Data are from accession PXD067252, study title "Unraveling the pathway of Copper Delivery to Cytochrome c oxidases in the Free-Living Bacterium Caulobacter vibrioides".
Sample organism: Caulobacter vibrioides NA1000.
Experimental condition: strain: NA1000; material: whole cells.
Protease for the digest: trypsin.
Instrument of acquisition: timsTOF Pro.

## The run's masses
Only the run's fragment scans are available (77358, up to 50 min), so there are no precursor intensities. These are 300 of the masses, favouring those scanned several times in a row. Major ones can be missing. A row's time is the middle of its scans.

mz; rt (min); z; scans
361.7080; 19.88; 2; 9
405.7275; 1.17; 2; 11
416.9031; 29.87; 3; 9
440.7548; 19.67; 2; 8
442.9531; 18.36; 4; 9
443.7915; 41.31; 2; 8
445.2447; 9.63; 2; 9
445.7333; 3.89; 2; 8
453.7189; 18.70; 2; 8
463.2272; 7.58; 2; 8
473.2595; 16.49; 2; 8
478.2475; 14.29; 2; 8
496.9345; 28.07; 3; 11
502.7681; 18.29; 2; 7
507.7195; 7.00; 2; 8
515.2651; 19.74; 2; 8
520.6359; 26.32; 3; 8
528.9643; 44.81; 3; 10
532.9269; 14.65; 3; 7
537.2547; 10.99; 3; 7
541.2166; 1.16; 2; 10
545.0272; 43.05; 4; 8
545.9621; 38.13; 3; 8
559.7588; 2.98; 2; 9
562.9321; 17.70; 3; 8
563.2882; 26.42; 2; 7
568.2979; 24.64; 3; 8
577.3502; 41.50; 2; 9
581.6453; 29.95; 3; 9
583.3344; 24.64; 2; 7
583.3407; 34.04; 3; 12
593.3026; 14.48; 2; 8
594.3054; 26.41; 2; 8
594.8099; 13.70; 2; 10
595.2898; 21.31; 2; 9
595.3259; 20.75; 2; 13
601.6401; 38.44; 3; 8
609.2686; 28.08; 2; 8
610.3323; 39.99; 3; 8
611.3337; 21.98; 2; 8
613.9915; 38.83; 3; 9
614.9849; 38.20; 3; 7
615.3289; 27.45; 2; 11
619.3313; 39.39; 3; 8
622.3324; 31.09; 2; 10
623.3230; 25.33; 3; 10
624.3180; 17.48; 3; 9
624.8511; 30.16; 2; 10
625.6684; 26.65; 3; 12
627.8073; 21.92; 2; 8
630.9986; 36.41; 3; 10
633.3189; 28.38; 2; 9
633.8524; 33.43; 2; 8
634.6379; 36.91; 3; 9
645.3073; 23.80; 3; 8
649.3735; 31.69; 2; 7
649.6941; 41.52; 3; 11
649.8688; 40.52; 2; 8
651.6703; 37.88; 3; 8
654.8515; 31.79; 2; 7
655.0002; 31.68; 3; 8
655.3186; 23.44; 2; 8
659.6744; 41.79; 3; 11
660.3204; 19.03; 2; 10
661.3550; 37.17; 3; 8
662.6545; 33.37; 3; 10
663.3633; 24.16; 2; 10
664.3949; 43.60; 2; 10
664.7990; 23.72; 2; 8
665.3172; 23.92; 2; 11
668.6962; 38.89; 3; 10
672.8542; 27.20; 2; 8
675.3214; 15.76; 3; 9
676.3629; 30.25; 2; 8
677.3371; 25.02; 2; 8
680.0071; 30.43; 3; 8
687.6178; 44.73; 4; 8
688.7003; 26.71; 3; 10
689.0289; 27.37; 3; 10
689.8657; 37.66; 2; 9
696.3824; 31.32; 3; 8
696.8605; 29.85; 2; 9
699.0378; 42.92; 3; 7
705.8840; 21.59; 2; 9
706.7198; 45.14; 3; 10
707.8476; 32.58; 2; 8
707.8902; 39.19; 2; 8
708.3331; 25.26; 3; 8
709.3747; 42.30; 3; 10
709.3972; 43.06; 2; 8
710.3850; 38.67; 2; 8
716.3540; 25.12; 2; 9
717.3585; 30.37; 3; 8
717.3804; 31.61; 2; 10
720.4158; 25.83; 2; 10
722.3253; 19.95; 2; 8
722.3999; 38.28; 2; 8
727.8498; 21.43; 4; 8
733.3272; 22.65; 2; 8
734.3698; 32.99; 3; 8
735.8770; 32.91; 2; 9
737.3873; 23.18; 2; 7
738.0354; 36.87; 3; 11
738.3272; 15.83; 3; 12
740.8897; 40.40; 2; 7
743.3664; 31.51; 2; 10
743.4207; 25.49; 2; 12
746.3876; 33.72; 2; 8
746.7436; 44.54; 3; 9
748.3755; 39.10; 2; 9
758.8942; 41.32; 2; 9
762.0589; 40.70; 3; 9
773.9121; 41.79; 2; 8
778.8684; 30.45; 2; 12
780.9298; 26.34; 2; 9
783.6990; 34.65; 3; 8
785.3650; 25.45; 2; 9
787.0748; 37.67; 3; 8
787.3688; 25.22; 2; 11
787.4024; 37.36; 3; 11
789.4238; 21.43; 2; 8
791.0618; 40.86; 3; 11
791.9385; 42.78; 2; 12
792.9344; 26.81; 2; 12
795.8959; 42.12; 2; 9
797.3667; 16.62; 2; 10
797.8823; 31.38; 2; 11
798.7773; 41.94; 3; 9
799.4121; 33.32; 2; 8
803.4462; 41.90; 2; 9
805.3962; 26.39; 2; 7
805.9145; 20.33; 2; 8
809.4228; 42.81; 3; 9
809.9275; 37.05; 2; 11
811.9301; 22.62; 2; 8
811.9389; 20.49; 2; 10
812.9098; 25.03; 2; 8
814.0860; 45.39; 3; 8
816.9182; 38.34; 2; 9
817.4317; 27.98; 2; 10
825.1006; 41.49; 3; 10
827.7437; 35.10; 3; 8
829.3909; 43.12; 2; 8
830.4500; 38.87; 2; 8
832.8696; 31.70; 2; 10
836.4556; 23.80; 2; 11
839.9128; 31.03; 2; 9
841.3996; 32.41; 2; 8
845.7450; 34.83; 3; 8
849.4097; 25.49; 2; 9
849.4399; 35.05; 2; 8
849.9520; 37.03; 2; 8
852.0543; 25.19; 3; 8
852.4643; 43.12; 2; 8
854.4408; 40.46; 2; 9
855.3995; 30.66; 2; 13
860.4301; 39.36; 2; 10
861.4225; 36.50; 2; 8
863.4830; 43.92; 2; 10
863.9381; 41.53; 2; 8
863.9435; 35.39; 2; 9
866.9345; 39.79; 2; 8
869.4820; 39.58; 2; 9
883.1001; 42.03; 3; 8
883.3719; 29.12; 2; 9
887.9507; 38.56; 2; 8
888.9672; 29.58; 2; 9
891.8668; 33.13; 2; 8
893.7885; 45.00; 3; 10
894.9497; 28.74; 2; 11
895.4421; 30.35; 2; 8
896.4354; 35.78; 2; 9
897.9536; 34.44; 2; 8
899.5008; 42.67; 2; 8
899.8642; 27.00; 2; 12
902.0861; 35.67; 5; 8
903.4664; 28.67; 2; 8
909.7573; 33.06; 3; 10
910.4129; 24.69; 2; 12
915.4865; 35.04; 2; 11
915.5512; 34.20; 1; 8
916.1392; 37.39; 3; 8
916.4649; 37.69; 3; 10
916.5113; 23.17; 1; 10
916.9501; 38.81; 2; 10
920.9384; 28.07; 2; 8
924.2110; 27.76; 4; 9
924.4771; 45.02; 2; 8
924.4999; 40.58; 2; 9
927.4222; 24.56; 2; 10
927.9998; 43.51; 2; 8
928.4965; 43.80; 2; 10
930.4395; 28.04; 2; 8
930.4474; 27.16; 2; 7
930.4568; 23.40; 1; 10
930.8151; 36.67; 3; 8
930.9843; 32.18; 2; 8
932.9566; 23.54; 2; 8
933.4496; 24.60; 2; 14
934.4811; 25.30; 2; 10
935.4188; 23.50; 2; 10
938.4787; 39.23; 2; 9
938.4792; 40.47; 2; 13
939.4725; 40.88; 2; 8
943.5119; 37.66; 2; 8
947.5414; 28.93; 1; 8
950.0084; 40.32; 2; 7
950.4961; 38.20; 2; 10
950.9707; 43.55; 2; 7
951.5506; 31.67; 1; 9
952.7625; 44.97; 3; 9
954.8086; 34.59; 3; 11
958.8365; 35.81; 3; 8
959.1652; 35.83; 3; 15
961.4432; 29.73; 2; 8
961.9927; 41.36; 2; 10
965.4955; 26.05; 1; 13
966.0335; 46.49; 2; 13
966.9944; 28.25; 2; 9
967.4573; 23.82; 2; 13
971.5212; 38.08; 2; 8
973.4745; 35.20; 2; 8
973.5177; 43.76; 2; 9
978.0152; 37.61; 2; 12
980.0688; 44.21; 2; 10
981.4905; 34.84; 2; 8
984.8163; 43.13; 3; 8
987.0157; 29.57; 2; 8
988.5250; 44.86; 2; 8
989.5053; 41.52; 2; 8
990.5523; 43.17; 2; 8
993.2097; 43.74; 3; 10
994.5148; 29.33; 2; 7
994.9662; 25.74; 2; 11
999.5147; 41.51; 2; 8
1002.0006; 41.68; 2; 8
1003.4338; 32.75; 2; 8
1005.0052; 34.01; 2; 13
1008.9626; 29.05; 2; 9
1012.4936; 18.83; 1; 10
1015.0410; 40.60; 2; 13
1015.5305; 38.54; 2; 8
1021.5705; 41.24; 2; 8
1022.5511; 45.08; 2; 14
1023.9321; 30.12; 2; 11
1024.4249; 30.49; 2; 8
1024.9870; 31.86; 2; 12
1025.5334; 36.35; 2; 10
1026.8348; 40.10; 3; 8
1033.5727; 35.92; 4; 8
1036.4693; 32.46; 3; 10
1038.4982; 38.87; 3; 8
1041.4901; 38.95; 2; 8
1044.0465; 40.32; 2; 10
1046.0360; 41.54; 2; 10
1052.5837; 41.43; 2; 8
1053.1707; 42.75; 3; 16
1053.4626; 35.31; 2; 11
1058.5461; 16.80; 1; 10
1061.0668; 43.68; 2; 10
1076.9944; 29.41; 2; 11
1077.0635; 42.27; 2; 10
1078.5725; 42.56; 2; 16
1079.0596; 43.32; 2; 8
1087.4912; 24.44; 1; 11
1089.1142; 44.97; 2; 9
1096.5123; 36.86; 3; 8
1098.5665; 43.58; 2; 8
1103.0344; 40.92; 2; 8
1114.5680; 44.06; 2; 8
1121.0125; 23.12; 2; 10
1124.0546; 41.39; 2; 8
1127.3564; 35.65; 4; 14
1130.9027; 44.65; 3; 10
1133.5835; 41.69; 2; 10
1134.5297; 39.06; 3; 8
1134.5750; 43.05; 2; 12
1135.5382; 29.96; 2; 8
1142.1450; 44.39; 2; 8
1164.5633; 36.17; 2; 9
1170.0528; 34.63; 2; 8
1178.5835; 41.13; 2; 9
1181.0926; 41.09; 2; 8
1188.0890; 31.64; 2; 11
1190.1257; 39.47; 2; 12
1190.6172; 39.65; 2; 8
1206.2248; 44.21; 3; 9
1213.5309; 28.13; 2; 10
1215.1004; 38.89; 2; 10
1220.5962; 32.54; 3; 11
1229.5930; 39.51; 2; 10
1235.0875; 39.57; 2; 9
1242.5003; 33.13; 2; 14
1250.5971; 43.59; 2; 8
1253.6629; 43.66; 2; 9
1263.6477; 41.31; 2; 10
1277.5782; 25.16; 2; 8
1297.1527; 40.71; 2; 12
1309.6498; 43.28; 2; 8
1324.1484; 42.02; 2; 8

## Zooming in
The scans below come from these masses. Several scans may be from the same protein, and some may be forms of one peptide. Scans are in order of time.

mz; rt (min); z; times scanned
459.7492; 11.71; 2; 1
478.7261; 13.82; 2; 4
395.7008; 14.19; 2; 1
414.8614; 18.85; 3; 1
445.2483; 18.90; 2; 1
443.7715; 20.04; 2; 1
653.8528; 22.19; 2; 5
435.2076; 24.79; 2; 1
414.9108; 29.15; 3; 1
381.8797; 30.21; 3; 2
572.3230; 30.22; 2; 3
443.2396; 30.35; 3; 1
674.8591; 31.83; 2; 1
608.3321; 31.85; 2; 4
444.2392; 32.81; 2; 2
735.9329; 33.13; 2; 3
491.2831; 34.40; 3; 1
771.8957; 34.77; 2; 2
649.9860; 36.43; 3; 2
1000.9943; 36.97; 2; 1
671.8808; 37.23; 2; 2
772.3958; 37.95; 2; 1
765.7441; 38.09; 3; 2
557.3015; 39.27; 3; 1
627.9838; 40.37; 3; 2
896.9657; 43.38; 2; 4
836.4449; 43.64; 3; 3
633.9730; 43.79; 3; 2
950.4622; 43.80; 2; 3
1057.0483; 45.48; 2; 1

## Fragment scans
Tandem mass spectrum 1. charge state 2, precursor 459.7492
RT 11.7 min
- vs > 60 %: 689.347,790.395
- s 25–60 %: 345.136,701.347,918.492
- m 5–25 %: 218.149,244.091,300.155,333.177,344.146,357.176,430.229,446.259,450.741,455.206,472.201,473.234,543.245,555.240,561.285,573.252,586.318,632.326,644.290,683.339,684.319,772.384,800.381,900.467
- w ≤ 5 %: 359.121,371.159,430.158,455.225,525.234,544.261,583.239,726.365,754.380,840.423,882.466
Ranking:
  KTGADLDAK (high)
Interpreted peaks:
* 218.149 = y2+
* 244.091 = GAD internal
* 300.155 = ADL internal
* 333.177 = y3+
* 344.146 = DLD internal
* 357.176 = GADL internal
* 446.259 = y4+
* 450.741 = precursor-H2O++
* 455.225 = b5-H2O+
* 473.234 = b5+
* 544.261 = y5-NH3+
* 561.285 = y5+
* 586.318 = b6+
* 632.326 = y6+
* 683.339 = b7-H2O+
* 684.319 = b7-NH3+
* 689.347 = y7+
* 701.347 = b7+
* 754.380 = b8-H2O+
* 772.384 = b8+
* 790.395 = y8+
* 918.492 = precursor+

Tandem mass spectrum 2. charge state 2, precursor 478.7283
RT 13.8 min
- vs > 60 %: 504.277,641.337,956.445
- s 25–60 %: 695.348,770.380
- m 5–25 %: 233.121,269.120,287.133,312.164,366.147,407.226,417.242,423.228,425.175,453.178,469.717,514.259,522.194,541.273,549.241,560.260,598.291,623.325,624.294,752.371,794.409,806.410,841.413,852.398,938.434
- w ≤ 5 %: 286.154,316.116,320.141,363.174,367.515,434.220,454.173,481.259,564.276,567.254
Ranking:
  DAEHSLER (high)
Interpreted peaks:
* 286.154 = y2-H2O+
* 287.133 = y2-NH3+
* 312.164 = y5-H2O++
* 316.116 = b3+
* 417.242 = y3+
* 453.178 = b4+
* 469.717 = precursor-H2O++
* 504.277 = y4+
* 522.194 = b5-H2O+
* 623.325 = y5-H2O+
* 641.337 = y5+
* 752.371 = y6-H2O+
* 770.380 = y6+
* 841.413 = y7+
* 956.445 = precursor+

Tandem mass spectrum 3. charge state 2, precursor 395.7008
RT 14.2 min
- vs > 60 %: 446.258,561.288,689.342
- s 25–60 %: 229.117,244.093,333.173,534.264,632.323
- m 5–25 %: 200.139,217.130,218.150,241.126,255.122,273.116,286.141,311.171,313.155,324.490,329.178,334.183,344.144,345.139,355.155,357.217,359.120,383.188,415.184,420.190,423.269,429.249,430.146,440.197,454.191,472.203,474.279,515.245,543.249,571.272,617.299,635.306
Relative to scan 1, this peptide measures about 128.10 Da lighter. Recurring here: scan 1's y2+, y3+, y4+, y5+, y6+ and y7+. Shifted by that mass: scan 1's b5+ to 345.139 (b4+ here).
Ranking:
  TGADLDAK (high)
Interpreted peaks:
* 200.139 = y2-H2O+
* 218.150 = y2+
* 229.117 = DL internal
* 244.093 = GAD internal
* 333.173 = y3+
* 344.144 = DLD internal
* 345.139 = b4+
* 415.184 = ADLD internal
* 446.258 = y4+
* 561.288 = y5+
* 632.323 = y6+
* 689.342 = y7+

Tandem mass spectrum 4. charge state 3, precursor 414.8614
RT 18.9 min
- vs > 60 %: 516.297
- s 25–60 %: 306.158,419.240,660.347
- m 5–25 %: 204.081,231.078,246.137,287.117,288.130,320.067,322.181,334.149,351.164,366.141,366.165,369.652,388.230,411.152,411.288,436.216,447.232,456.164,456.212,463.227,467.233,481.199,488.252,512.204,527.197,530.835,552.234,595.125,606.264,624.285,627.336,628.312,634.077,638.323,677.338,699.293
Ranking:
  AGTHC(+57.02)AEPLMR (fairly high)
Interpreted peaks:
* 306.158 = y2+
* 419.240 = y3+
* 456.164 = GTHC(+57.02) internal
* 516.297 = y4+
* 527.197 = b5+
* 627.336 = y5-H2O+
* 628.312 = y5-NH3+

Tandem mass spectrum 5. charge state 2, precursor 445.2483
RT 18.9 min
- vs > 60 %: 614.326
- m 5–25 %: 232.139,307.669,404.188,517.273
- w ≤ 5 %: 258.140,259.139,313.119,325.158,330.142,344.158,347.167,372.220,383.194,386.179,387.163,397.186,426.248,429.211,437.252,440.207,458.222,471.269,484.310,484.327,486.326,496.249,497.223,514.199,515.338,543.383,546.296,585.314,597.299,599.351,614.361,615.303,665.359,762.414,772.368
Ranking:
  FKPLGDGR (high)
Interpreted peaks:
* 232.139 = y2+
* 259.139 = y5++
* 307.669 = y6++
* 330.142 = y3-NH3+
* 347.167 = y3+
* 383.194 = PLGD internal
* 386.179 = y4-H2O+
* 387.163 = y4-NH3+
* 404.188 = y4+
* 517.273 = y5+
* 597.299 = y6-NH3+
* 614.326 = y6+

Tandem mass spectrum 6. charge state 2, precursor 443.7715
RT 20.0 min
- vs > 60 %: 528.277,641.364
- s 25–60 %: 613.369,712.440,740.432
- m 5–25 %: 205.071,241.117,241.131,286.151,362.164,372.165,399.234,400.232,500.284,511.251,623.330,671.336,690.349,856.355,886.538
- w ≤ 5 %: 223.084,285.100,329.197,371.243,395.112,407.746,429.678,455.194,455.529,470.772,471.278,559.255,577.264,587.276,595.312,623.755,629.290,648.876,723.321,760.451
Ranking:
  REIEIVK (fairly high)
Interpreted peaks:
* 286.151 = b2+
* 371.243 = a3+
* 399.234 = b3+
* 471.278 = y4-NH3+
* 500.284 = a4+
* 511.251 = b4-NH3+
* 528.277 = b4+
* 613.369 = a5+
* 641.364 = b5+
* 712.440 = a6+
* 740.432 = b6+
* 886.538 = precursor+

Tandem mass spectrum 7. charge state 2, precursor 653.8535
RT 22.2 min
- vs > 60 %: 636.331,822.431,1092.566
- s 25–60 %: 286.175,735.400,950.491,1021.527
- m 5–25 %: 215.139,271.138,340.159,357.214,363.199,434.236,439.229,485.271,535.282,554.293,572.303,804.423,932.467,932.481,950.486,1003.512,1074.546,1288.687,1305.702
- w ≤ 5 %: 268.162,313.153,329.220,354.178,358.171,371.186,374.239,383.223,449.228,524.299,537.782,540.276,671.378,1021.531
Ranking:
  TIAAQSVTTATSR (high)
Interpreted peaks:
* 215.139 = b2+
* 268.162 = b3-H2O+
* 271.138 = AAQ internal
* 286.175 = b3+
* 329.220 = a4+
* 357.214 = b4+
* 358.171 = AAQS internal
* 363.199 = y3+
* 434.236 = y4+
* 485.271 = b5+
* 535.282 = y5+
* 537.782 = y11-H2O++
* 554.293 = b6-H2O+
* 572.303 = b6+
* 636.331 = y6+
* 671.378 = b7+
* 735.400 = y7+
* 804.423 = y8-H2O+
* 822.431 = y8+
* 932.481 = y9-H2O+
* 950.491 = y9+
* 1003.512 = y10-H2O+
* 1021.527 = y10+
* 1074.546 = y11-H2O+
* 1092.566 = y11+

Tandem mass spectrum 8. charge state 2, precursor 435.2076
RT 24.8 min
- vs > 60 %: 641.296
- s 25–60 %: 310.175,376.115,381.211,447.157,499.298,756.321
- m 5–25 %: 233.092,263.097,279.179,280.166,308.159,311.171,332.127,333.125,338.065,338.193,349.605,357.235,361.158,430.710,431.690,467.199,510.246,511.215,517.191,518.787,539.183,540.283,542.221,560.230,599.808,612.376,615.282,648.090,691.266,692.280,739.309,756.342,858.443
Ranking:
  LDMEAYK (high)
Interpreted peaks:
* 310.175 = y2+
* 332.127 = MEA internal
* 376.115 = DME internal
* 381.211 = y3+
* 510.246 = y4+
* 542.221 = b5-H2O+
* 560.230 = b5+
* 641.296 = y5+
* 739.309 = y6-NH3+
* 756.321 = y6+

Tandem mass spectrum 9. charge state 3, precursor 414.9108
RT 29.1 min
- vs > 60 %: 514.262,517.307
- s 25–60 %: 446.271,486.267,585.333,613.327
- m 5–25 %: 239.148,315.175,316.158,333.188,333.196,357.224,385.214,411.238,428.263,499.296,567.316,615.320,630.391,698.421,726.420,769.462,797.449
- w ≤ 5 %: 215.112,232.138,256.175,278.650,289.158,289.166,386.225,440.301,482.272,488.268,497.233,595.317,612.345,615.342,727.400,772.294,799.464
Ranking:
  VREEVLALTGR (high)
Interpreted peaks:
* 215.112 = y2-NH3+
* 232.138 = y2+
* 239.148 = b2-NH3+
* 256.175 = b2+
* 315.175 = y3-H2O+
* 316.158 = y3-NH3+
* 333.188 = y3+
* 357.224 = a3+
* 385.214 = b3+
* 428.263 = y4-H2O+
* 446.271 = y4+
* 486.267 = a4+
* 497.233 = b4-NH3+
* 499.296 = y5-H2O+
* 514.262 = b4+
* 517.307 = y5+
* 585.333 = a5+
* 595.317 = b5-H2O+
* 613.327 = b5+
* 630.391 = y6+
* 698.421 = a6+
* 726.420 = b6+
* 797.449 = b7+

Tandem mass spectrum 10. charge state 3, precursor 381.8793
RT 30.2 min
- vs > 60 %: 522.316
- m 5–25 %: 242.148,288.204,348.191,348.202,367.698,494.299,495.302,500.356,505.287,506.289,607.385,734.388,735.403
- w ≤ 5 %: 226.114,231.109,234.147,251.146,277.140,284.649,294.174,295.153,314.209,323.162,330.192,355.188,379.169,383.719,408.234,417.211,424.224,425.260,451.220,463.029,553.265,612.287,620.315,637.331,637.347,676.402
Ranking:
  AGAPLPDPLHR (fairly high)
Interpreted peaks:
* 295.153 = y2-NH3+
* 348.202 = PLH internal
* 367.698 = y6++
* 408.234 = y3-NH3+
* 425.260 = y3+
* 505.287 = y4-NH3+
* 522.316 = y4+
* 620.315 = y5-NH3+
* 637.347 = y5+
* 734.388 = y6+

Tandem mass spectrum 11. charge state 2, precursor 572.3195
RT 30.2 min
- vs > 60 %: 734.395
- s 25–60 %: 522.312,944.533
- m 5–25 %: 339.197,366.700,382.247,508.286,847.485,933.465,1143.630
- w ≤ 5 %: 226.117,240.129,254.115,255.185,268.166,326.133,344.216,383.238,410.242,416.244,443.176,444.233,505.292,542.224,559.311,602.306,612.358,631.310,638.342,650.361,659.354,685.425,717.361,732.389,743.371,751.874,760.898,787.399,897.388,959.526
Ranking:
  AGAPLPDPLHR (high)
Interpreted peaks:
* 226.117 = GAP internal
* 382.247 = a5+
* 410.242 = b5+
* 505.292 = y4-NH3+
* 508.286 = y9++
* 522.312 = y4+
* 717.361 = y6-NH3+
* 734.395 = y6+
* 847.485 = y7+
* 944.533 = y8+
* 1143.630 = precursor+

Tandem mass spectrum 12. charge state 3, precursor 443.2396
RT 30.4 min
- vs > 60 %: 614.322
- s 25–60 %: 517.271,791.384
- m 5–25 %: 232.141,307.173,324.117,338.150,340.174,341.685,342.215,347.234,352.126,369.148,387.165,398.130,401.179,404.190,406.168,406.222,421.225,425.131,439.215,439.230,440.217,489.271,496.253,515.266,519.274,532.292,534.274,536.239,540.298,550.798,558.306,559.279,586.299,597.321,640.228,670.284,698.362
Relative to scan 5, this peptide measures about 438.21 Da heavier. Shared peaks include scan 5's y2+, y4+, y5+ and y6+.
Ranking:
  (-17.03)-QVLDFKPLGDGR (fairly high)
Interpreted peaks:
* 232.141 = y2+
* 387.165 = y4-NH3+
* 404.190 = y4+
* 406.222 = b7++
* 439.215 = b4+
* 440.217 = PLGDG internal
* 517.271 = y5+
* 550.798 = y10-NH3++
* 614.322 = y6+

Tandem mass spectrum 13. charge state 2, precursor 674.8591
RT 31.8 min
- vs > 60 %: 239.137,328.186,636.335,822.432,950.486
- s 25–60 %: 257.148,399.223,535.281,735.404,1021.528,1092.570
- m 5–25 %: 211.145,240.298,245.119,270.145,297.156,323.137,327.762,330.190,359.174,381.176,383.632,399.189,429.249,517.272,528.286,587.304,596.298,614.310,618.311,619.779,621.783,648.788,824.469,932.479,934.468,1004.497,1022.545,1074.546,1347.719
Relative to scan 7, this peptide measures about 42.01 Da heavier. Recurring here: scan 7's y5+, y6+, y7+, y8+, y9+, y10+ and y11+. Moved by the same mass: that scan's b2+ to 257.148, b3+ to 328.186, b4+ to 399.223, b6+ to 614.310.
Ranking:
  (+42.01)-TIAAQSVTTATSR (high)
Interpreted peaks:
* 239.137 = b2-H2O+
* 257.148 = b2+
* 328.186 = b3+
* 399.223 = b4+
* 517.272 = y5-H2O+
* 535.281 = y5+
* 596.298 = b6-H2O+
* 614.310 = b6+
* 618.311 = y6-H2O+
* 636.335 = y6+
* 735.404 = y7+
* 822.432 = y8+
* 932.479 = y9-H2O+
* 950.486 = y9+
* 1004.497 = y10-NH3+
* 1021.528 = y10+
* 1074.546 = y11-H2O+
* 1092.570 = y11+

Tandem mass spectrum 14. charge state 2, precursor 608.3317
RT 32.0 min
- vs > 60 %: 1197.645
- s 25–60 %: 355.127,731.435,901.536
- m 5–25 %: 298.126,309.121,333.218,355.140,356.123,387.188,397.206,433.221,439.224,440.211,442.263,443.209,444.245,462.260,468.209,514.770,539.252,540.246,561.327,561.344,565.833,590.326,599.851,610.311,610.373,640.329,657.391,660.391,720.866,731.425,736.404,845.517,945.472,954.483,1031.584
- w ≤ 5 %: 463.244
Ranking:
  QGEGLAVVESVK (high)
Interpreted peaks:
* 333.218 = y3+
* 355.127 = b4-NH3+
* 442.263 = y9-H2O++
* 444.245 = y4-H2O+
* 462.260 = y4+
* 468.209 = b5-NH3+
* 539.252 = b6-NH3+
* 561.327 = y5+
* 660.391 = y6+
* 731.425 = y7+
* 736.404 = b8-H2O+
* 901.536 = y9+

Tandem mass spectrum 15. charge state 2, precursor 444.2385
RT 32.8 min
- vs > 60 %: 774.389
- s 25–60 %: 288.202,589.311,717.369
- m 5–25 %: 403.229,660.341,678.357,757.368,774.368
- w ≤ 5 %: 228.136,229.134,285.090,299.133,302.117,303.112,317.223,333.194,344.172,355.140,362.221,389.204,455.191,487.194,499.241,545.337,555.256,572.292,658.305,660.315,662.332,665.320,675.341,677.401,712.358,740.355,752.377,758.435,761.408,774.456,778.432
Ranking:
  LGGAWDLR (high)
Interpreted peaks:
* 228.136 = b3+
* 288.202 = y2+
* 403.229 = y3+
* 572.292 = y4-NH3+
* 589.311 = y4+
* 660.341 = y5+
* 717.369 = y6+
* 757.368 = y7-NH3+
* 774.389 = y7+

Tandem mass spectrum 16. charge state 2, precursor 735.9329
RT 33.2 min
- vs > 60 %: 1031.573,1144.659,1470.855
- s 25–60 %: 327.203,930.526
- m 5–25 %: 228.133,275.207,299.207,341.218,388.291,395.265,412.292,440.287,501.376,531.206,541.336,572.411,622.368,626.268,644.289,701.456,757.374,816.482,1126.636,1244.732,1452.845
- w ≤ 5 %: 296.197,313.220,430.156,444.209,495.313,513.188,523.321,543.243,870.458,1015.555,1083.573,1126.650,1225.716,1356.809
Ranking:
  GGLVLTNDEAIIKK (high)
Interpreted peaks:
* 228.133 = b3+
* 275.207 = y2+
* 299.207 = a4+
* 327.203 = b4+
* 388.291 = y3+
* 412.292 = a5+
* 430.156 = NDEA internal
* 440.287 = b5+
* 444.209 = LTND internal
* 501.376 = y4+
* 523.321 = b6-H2O+
* 541.336 = b6+
* 572.411 = y5+
* 622.368 = y11++
* 701.456 = y6+
* 816.482 = y7+
* 930.526 = y8+
* 1031.573 = y9+
* 1083.573 = b11+
* 1126.650 = y10-H2O+
* 1144.659 = y10+
* 1225.716 = y11-H2O+
* 1356.809 = y12+
* 1470.855 = precursor+

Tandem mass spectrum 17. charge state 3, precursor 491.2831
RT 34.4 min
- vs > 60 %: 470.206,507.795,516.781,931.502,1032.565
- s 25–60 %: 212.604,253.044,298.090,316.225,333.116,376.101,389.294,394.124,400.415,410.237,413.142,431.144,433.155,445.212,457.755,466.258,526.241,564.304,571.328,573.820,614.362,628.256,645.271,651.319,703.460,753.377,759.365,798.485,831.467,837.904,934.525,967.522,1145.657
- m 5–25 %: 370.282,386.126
Ranking:
  GGLVLTN(+0.98)DEAIIKK (low)
Interpreted peaks:
* 370.282 = y3-H2O+
* 431.144 = N(+0.98)DEA internal
* 466.258 = y8++
* 516.781 = y9++
* 753.377 = b8-H2O+
* 798.485 = y7-H2O+
* 931.502 = y8+
* 1032.565 = y9+
* 1145.657 = y10+

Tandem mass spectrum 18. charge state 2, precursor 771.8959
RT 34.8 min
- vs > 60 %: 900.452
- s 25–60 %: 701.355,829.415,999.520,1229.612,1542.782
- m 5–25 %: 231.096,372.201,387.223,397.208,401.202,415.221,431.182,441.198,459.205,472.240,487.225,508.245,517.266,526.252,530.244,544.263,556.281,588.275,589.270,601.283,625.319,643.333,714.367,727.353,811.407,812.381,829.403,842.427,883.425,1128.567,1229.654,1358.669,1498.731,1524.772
Ranking:
  ALETEVAQLTDQS(-18.01)R (medium)
  ALETEVAQLTD(-18.01)QSR (very low)
Interpreted peaks under the best match:
* 231.096 = ET internal
* 372.201 = y3+
* 387.223 = a4+
* 397.208 = b4-H2O+
* 401.202 = TEVA internal
* 415.221 = b4+
* 487.225 = y4+
* 526.252 = b5-H2O+
* 544.263 = b5+
* 556.281 = y10-NH3++
* 588.275 = y5+
* 625.319 = b6-H2O+
* 643.333 = b6+
* 701.355 = y6+
* 714.367 = b7+
* 811.407 = y7-H2O+
* 812.381 = y7-NH3+
* 829.415 = y7+
* 842.427 = b8+
* 883.425 = y8-NH3+
* 900.452 = y8+
* 999.520 = y9+
* 1128.567 = y10+
* 1229.612 = y11+
* 1358.669 = y12+
* 1542.782 = precursor+

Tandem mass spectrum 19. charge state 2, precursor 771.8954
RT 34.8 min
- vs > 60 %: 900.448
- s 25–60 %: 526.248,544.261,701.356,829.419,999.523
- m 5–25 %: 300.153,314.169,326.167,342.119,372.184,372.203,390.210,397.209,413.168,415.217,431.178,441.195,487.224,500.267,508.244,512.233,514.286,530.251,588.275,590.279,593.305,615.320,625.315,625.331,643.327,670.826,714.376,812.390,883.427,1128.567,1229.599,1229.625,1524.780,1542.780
Ranking:
  ALETEVAQLTD(-18.01)QSR (medium)
  ALETEVAQLTDQS(-18.01)R (very low)
  ALETEVAQLT(-18.01)DQSR (very low)
Interpreted peaks under the best match:
* 314.169 = b3+
* 372.203 = y3-H2O+
* 390.210 = y3+
* 397.209 = b4-H2O+
* 415.217 = b4+
* 487.224 = y4+
* 500.267 = y9++
* 526.248 = b5-H2O+
* 544.261 = b5+
* 588.275 = y5+
* 615.320 = y11++
* 625.315 = b6-H2O+
* 643.327 = b6+
* 670.826 = y12-H2O++
* 701.356 = y6+
* 714.376 = b7+
* 812.390 = y7-NH3+
* 829.419 = y7+
* 883.427 = y8-NH3+
* 900.448 = y8+
* 999.523 = y9+
* 1128.567 = y10+
* 1229.625 = y11+
* 1542.780 = precursor+

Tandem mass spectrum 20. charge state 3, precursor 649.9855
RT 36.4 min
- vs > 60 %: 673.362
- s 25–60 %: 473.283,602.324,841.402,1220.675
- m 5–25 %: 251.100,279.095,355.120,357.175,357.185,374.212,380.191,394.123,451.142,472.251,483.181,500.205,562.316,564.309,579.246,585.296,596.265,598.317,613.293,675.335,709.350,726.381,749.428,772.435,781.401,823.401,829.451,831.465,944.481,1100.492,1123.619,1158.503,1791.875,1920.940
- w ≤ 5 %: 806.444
Ranking:
  QQDQLIDYDGVAEVAQR (high)
Interpreted peaks:
* 279.095 = DY internal
* 355.120 = b3-NH3+
* 357.175 = DQL internal
* 357.185 = y3-NH3+
* 374.212 = y3+
* 394.123 = DYD internal
* 451.142 = DYDG internal
* 473.283 = y4+
* 483.181 = b4-NH3+
* 500.205 = b4+
* 585.296 = y5-NH3+
* 596.265 = b5-NH3+
* 602.324 = y5+
* 613.293 = b5+
* 673.362 = y6+
* 709.350 = b6-NH3+
* 726.381 = b6+
* 772.435 = y7+
* 823.401 = b7-H2O+
* 829.451 = y8+
* 841.402 = b7+
* 944.481 = y9+
* 1158.503 = b10-H2O+

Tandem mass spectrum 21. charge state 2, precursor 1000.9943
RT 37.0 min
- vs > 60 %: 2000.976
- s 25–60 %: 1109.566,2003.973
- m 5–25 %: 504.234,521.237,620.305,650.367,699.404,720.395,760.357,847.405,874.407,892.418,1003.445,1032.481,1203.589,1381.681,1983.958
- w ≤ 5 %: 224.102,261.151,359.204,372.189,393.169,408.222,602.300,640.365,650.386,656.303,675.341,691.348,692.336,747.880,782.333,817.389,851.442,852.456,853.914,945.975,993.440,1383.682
Ranking:
  TFSGQVASNPYEAGLAFNK (fairly high)
Interpreted peaks:
* 261.151 = y2+
* 372.189 = SGQV internal
* 393.169 = b4+
* 408.222 = y3+
* 521.237 = b5+
* 602.300 = b6-H2O+
* 620.305 = b6+
* 691.348 = b7+
* 720.395 = y7+
* 760.357 = b8-H2O+
* 874.407 = b9-H2O+
* 892.418 = b9+
* 1109.566 = y10+
* 1381.681 = y13+
* 2000.976 = precursor+

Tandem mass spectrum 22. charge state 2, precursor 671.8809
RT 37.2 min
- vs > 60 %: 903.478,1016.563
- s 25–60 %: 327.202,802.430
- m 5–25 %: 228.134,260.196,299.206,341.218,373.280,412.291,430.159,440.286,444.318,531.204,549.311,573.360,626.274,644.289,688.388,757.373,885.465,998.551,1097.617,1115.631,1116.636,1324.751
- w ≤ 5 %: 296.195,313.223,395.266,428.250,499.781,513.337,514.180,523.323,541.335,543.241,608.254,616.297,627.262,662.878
Against scan 16, the neutral mass is about 128.10 Da lighter. Recurring here: that scan's b3+, b4+, b5+ and b6+. Moved by the same mass: that scan's y4+ to 373.280 (y3+ here), y5+ to 444.318 (y4+ here), y6+ to 573.360 (y5+ here), y7+ to 688.388 (y6+ here), y8+ to 802.430 (y7+ here).
Ranking:
  GGLVLTNDEAIIK (high)
Interpreted peaks:
* 228.134 = b3+
* 260.196 = y2+
* 299.206 = a4+
* 327.202 = b4+
* 373.280 = y3+
* 412.291 = a5+
* 428.250 = VLTN internal
* 430.159 = NDEA internal
* 440.286 = b5+
* 444.318 = y4+
* 499.781 = y9-H2O++
* 513.337 = a6+
* 523.323 = b6-H2O+
* 541.335 = b6+
* 549.311 = y10-H2O++
* 573.360 = y5+
* 662.878 = precursor-H2O++
* 688.388 = y6+
* 802.430 = y7+
* 885.465 = y8-H2O+
* 903.478 = y8+
* 998.551 = y9-H2O+
* 1016.563 = y9+
* 1097.617 = y10-H2O+
* 1115.631 = y10+
* 1116.636 = y10+ M+1

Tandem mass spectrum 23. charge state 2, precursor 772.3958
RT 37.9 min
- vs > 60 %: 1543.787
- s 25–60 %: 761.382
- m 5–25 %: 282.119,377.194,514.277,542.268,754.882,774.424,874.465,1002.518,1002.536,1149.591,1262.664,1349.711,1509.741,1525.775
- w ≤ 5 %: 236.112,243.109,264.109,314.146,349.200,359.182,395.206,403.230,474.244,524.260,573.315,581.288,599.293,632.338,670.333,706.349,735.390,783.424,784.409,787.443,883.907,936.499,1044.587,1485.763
Ranking:
  GHSIFGAIEQTVER (high)
Interpreted peaks:
* 264.109 = b3-H2O+
* 282.119 = b3+
* 377.194 = b4-H2O+
* 395.206 = b4+
* 403.230 = y3+
* 514.277 = a5+
* 524.260 = b5-H2O+
* 542.268 = b5+
* 581.288 = b6-H2O+
* 599.293 = b6+
* 632.338 = y5+
* 670.333 = b7+
* 761.382 = y6+
* 783.424 = b8+
* 874.465 = y7+
* 1002.518 = y9+
* 1149.591 = y10+
* 1262.664 = y11+
* 1349.711 = y12+
* 1543.787 = precursor+

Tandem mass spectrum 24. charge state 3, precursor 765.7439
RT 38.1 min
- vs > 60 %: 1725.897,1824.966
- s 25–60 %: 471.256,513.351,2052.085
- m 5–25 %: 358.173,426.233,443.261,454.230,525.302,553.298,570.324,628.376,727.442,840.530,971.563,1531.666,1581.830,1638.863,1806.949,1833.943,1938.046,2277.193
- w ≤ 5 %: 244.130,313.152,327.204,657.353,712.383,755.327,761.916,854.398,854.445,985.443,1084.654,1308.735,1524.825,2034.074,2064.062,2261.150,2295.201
Ranking:
  SGVNIVSGGTDSHLMLVDLRPK (high)
Interpreted peaks:
* 244.130 = b3+
* 327.204 = VNI internal
* 358.173 = b4+
* 443.261 = a5+
* 454.230 = b5-NH3+
* 471.256 = b5+
* 513.351 = y4+
* 553.298 = b6-NH3+
* 570.324 = b6+
* 628.376 = y5+
* 657.353 = b7+
* 712.383 = y12++
* 727.442 = y6+
* 840.530 = y7+
* 854.445 = b10-H2O+
* 971.563 = y8+
* 1084.654 = y9+
* 1308.735 = y11+
* 1524.825 = y13+
* 1581.830 = y14+
* 1638.863 = y15+
* 1725.897 = y16+
* 1806.949 = y17-H2O+
* 1824.966 = y17+
* 1938.046 = y18+
* 2034.074 = b20-H2O+
* 2052.085 = b20+
* 2295.201 = precursor+

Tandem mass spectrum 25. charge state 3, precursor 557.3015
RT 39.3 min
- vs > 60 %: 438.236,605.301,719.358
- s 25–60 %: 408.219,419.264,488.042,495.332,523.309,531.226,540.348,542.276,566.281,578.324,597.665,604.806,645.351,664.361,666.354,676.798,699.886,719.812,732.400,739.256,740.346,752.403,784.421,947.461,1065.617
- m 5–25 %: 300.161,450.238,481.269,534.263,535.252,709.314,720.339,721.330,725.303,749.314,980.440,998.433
Ranking:
  IKLANPAELDALMDR (fairly high)
Interpreted peaks:
* 534.263 = y4+
* 540.348 = b5+
* 605.301 = y5+
* 720.339 = y6+

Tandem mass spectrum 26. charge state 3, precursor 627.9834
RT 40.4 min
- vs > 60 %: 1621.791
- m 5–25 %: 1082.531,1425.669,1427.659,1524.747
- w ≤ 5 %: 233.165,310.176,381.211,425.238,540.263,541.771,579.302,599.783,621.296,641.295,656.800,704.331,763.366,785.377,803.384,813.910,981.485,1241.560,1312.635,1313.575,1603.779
Compared with scan 8, this peptide measures about 1012.53 Da heavier. Recurring here: scan 8's y2+, y3+ and y5+.
Ranking:
  FIPVLDDGRLDMEAYK (high)
Interpreted peaks:
* 233.165 = a2+
* 310.176 = y2+
* 381.211 = y3+
* 425.238 = PVLD internal
* 540.263 = PVLDD internal
* 541.771 = y9++
* 641.295 = y5+
* 656.800 = y11++
* 704.331 = y12-H2O++
* 1082.531 = y9+
* 1425.669 = y12+
* 1524.747 = y13+
* 1603.779 = y14-H2O+
* 1621.791 = y14+

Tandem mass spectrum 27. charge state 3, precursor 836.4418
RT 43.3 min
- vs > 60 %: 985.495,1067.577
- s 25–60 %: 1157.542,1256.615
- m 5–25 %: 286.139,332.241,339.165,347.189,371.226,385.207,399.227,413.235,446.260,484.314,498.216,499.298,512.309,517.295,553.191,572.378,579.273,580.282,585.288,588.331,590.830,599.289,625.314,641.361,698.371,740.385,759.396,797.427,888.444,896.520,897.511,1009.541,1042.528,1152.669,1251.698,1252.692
Ranking:
  VGELIGEVVNGLAVN(+0.98)GPEGNAAVEAK (high)
Interpreted peaks:
* 286.139 = b3+
* 347.189 = y3+
* 371.226 = a4+
* 385.207 = GEVV internal
* 399.227 = b4+
* 446.260 = y4+
* 484.314 = a5+
* 512.309 = b5+
* 517.295 = y5+
* 579.273 = y12++
* 588.331 = y6+
* 698.371 = b7+
* 740.385 = y16-H2O++
* 759.396 = y8+
* 797.427 = b8+
* 888.444 = y9+
* 896.520 = b9+
* 985.495 = y10+
* 1042.528 = y11+
* 1067.577 = b11+
* 1157.542 = y12+
* 1251.698 = b13+
* 1252.692 = b13+ M+1
* 1256.615 = y13+

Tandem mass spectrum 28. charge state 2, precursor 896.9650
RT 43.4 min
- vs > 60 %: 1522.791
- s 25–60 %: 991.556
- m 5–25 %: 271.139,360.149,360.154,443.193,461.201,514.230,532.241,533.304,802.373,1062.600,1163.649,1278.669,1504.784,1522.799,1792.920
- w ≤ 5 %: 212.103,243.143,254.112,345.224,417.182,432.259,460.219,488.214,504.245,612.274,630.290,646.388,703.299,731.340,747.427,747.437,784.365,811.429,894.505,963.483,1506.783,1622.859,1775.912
Ranking:
  NGVPFDTAPFTITSGIR (high)
Interpreted peaks:
* 243.143 = a3+
* 254.112 = b3-NH3+
* 271.139 = b3+
* 345.224 = y3+
* 360.154 = PFD internal
* 432.259 = y4+
* 461.201 = PFDT internal
* 532.241 = PFDTA internal
* 533.304 = y5+
* 612.274 = b6-H2O+
* 630.290 = b6+
* 646.388 = y6+
* 731.340 = b7+
* 747.437 = y7+
* 784.365 = b8-H2O+
* 802.373 = b8+
* 811.429 = y15++
* 894.505 = y8+
* 991.556 = y9+
* 1062.600 = y10+
* 1163.649 = y11+
* 1278.669 = y12+
* 1504.784 = y14-H2O+
* 1522.791 = y14+
* 1792.920 = precursor+

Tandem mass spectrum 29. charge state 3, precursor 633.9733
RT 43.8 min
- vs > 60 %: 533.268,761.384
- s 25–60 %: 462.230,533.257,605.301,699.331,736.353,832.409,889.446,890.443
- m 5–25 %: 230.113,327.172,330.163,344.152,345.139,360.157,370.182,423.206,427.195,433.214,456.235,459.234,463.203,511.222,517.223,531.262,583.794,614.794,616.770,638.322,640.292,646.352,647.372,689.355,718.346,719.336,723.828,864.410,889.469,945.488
Ranking:
  TQTDLSAFFGADLATADR (fairly high)
Interpreted peaks:
* 230.113 = b2+
* 330.163 = TDL internal
* 345.139 = QTD internal
* 423.206 = AFFG internal
* 462.230 = y4+
* 533.268 = y5+
* 646.352 = y6+
* 699.331 = b7-H2O+
* 761.384 = y7+
* 832.409 = y8+
* 864.410 = b8+

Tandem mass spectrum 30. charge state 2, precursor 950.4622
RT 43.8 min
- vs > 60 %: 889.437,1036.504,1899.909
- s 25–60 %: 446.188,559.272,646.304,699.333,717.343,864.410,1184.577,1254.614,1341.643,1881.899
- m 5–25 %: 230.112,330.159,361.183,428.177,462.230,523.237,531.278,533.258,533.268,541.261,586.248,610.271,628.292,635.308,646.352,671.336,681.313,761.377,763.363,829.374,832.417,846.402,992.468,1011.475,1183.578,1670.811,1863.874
Same neutral mass as scan 29, in a different charge state and at about the same time. The peaks in common include scan 29's b2+, b8+, y4+, y5+, y6+, y7+ and y8+.
Ranking:
  TQTDLSAFFGADLATADR (high)
Interpreted peaks:
* 230.112 = b2+
* 361.183 = y3+
* 428.177 = b4-H2O+
* 446.188 = b4+
* 462.230 = y4+
* 531.278 = a5+
* 533.268 = y5+
* 541.261 = b5-H2O+
* 559.272 = b5+
* 628.292 = b6-H2O+
* 646.304 = b6+
* 646.352 = y6+
* 699.333 = b7-H2O+
* 717.343 = b7+
* 761.377 = y7+
* 832.417 = y8+
* 846.402 = b8-H2O+
* 864.410 = b8+
* 889.437 = y9+
* 1011.475 = b9+
* 1036.504 = y10+
* 1183.578 = y11+
* 1254.614 = y12+
* 1341.643 = y13+
* 1670.811 = y16+
* 1899.909 = precursor+

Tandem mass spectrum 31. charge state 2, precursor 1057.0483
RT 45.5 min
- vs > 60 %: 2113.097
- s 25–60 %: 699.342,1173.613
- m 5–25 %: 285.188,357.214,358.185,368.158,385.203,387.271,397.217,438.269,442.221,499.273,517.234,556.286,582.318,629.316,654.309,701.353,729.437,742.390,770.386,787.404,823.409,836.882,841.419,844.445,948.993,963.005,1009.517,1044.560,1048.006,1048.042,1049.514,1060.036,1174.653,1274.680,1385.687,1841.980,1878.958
Ranking:
  EAALGWAAAVETVDGDAVIVR (high)
Interpreted peaks:
* 357.214 = a4+
* 385.203 = b4+
* 387.271 = y3+
* 442.221 = b5+
* 699.342 = b7+
* 729.437 = y7+
* 742.390 = a8+
* 770.386 = b8+
* 823.409 = b9-H2O+
* 841.419 = b9+
* 844.445 = y8+
* 1044.560 = y10+
* 1048.042 = precursor-H2O++
* 1173.613 = y11+
* 1841.980 = y18+
* 2113.097 = precursor+

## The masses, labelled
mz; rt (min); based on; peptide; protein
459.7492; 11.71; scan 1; KTGADLDAK; PspA/IM30 family regulatory protein (A0A0H3CC43)
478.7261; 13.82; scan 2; DAEHSLER; glyA
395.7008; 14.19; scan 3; TGADLDAK; PspA/IM30 family regulatory protein (A0A0H3CC43)
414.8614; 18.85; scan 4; AGTHC(+57.02)AEPLMR; Cysteine desulfurase (A0A0H3CAQ0)
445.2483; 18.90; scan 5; FKPLGDGR; fixH
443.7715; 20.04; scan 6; REIEIVK; PspA/IM30 family regulatory protein (A0A0H3CC43)
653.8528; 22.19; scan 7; TIAAQSVTTATSR; fixH
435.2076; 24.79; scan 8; LDMEAYK; Cysteine desulfurase (A0A0H3CAQ0)
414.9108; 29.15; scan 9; VREEVLALTGR; glyA
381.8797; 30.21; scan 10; AGAPLPDPLHR; msrB
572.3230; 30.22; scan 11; AGAPLPDPLHR; msrB
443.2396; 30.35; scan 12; (-17.03)-QVLDFKPLGDGR; a variant or close relative of fixH
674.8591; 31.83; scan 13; (+42.01)-TIAAQSVTTATSR; fixH
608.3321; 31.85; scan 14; QGEGLAVVESVK; gcvH
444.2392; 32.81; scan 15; LGGAWDLR; fixH
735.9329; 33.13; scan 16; GGLVLTNDEAIIKK; glyA
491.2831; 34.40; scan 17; GGLVLTN(+0.98)DEAIIKK (only a guess); glyA, if the peptide is right
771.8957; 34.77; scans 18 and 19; ALETEVAQLTDQS(-18.01)R (site uncertain); PspA/IM30 family regulatory protein (A0A0H3CC43)
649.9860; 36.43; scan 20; QQDQLIDYDGVAEVAQR; glyA
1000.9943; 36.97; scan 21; TFSGQVASNPYEAGLAFNK; fixH
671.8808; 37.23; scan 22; GGLVLTNDEAIIK; glyA
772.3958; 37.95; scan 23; GHSIFGAIEQTVER; Fumarylacetoacetase superfamily protein (A0A0H3CB03)
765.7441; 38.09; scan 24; SGVNIVSGGTDSHLMLVDLRPK; glyA
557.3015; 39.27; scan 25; IKLANPAELDALMDR; gcvH
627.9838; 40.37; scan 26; FIPVLDDGRLDMEAYK; Cysteine desulfurase (A0A0H3CAQ0)
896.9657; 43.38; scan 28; NGVPFDTAPFTITSGIR; glyA
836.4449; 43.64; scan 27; VGELIGEVVNGLAVN(+0.98)GPEGNAAVEAK; glyA
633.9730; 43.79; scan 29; TQTDLSAFFGADLATADR; glyA
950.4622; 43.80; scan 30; TQTDLSAFFGADLATADR; glyA
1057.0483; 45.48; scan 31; EAALGWAAAVETVDGDAVIVR; fixH

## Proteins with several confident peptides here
- Scans 1, 3, 6, 18 and 19: 4 peptides of PspA/IM30 family regulatory protein (CCNA_02447, A0A0H3CC43). These scans cover residues 58-71, 136-142 and 196-204 of its 252 residues.
- Scans 2, 9, 16, 20, 22, 24, 27, 28, 29 and 30: 9 peptides of Serine hydroxymethyltransferase (glyA, Q9A8J6). These scans cover residues 3-20, 156-172, 244-257, 311-332, 338-345, 353-369 and 388-424 of its 429 residues. Scan 17 may belong here too.
- Scans 4, 8 and 26: 3 peptides of Cysteine desulfurase (CCNA_01936, A0A0H3CAQ0). These scans cover residues 145-160 and 362-372 of its 408 residues.
- Scans 5, 7, 12, 13, 15, 21 and 31: 6 peptides of Cation pump-linked membrane protein fixH (fixH, A0A0H3C9G3) or of its close relatives.
- Scans 14 and 25: 2 peptides of Glycine cleavage system H protein (gcvH, B8H4V5). These scans cover residues 46-57 and 97-111 of its 121 residues.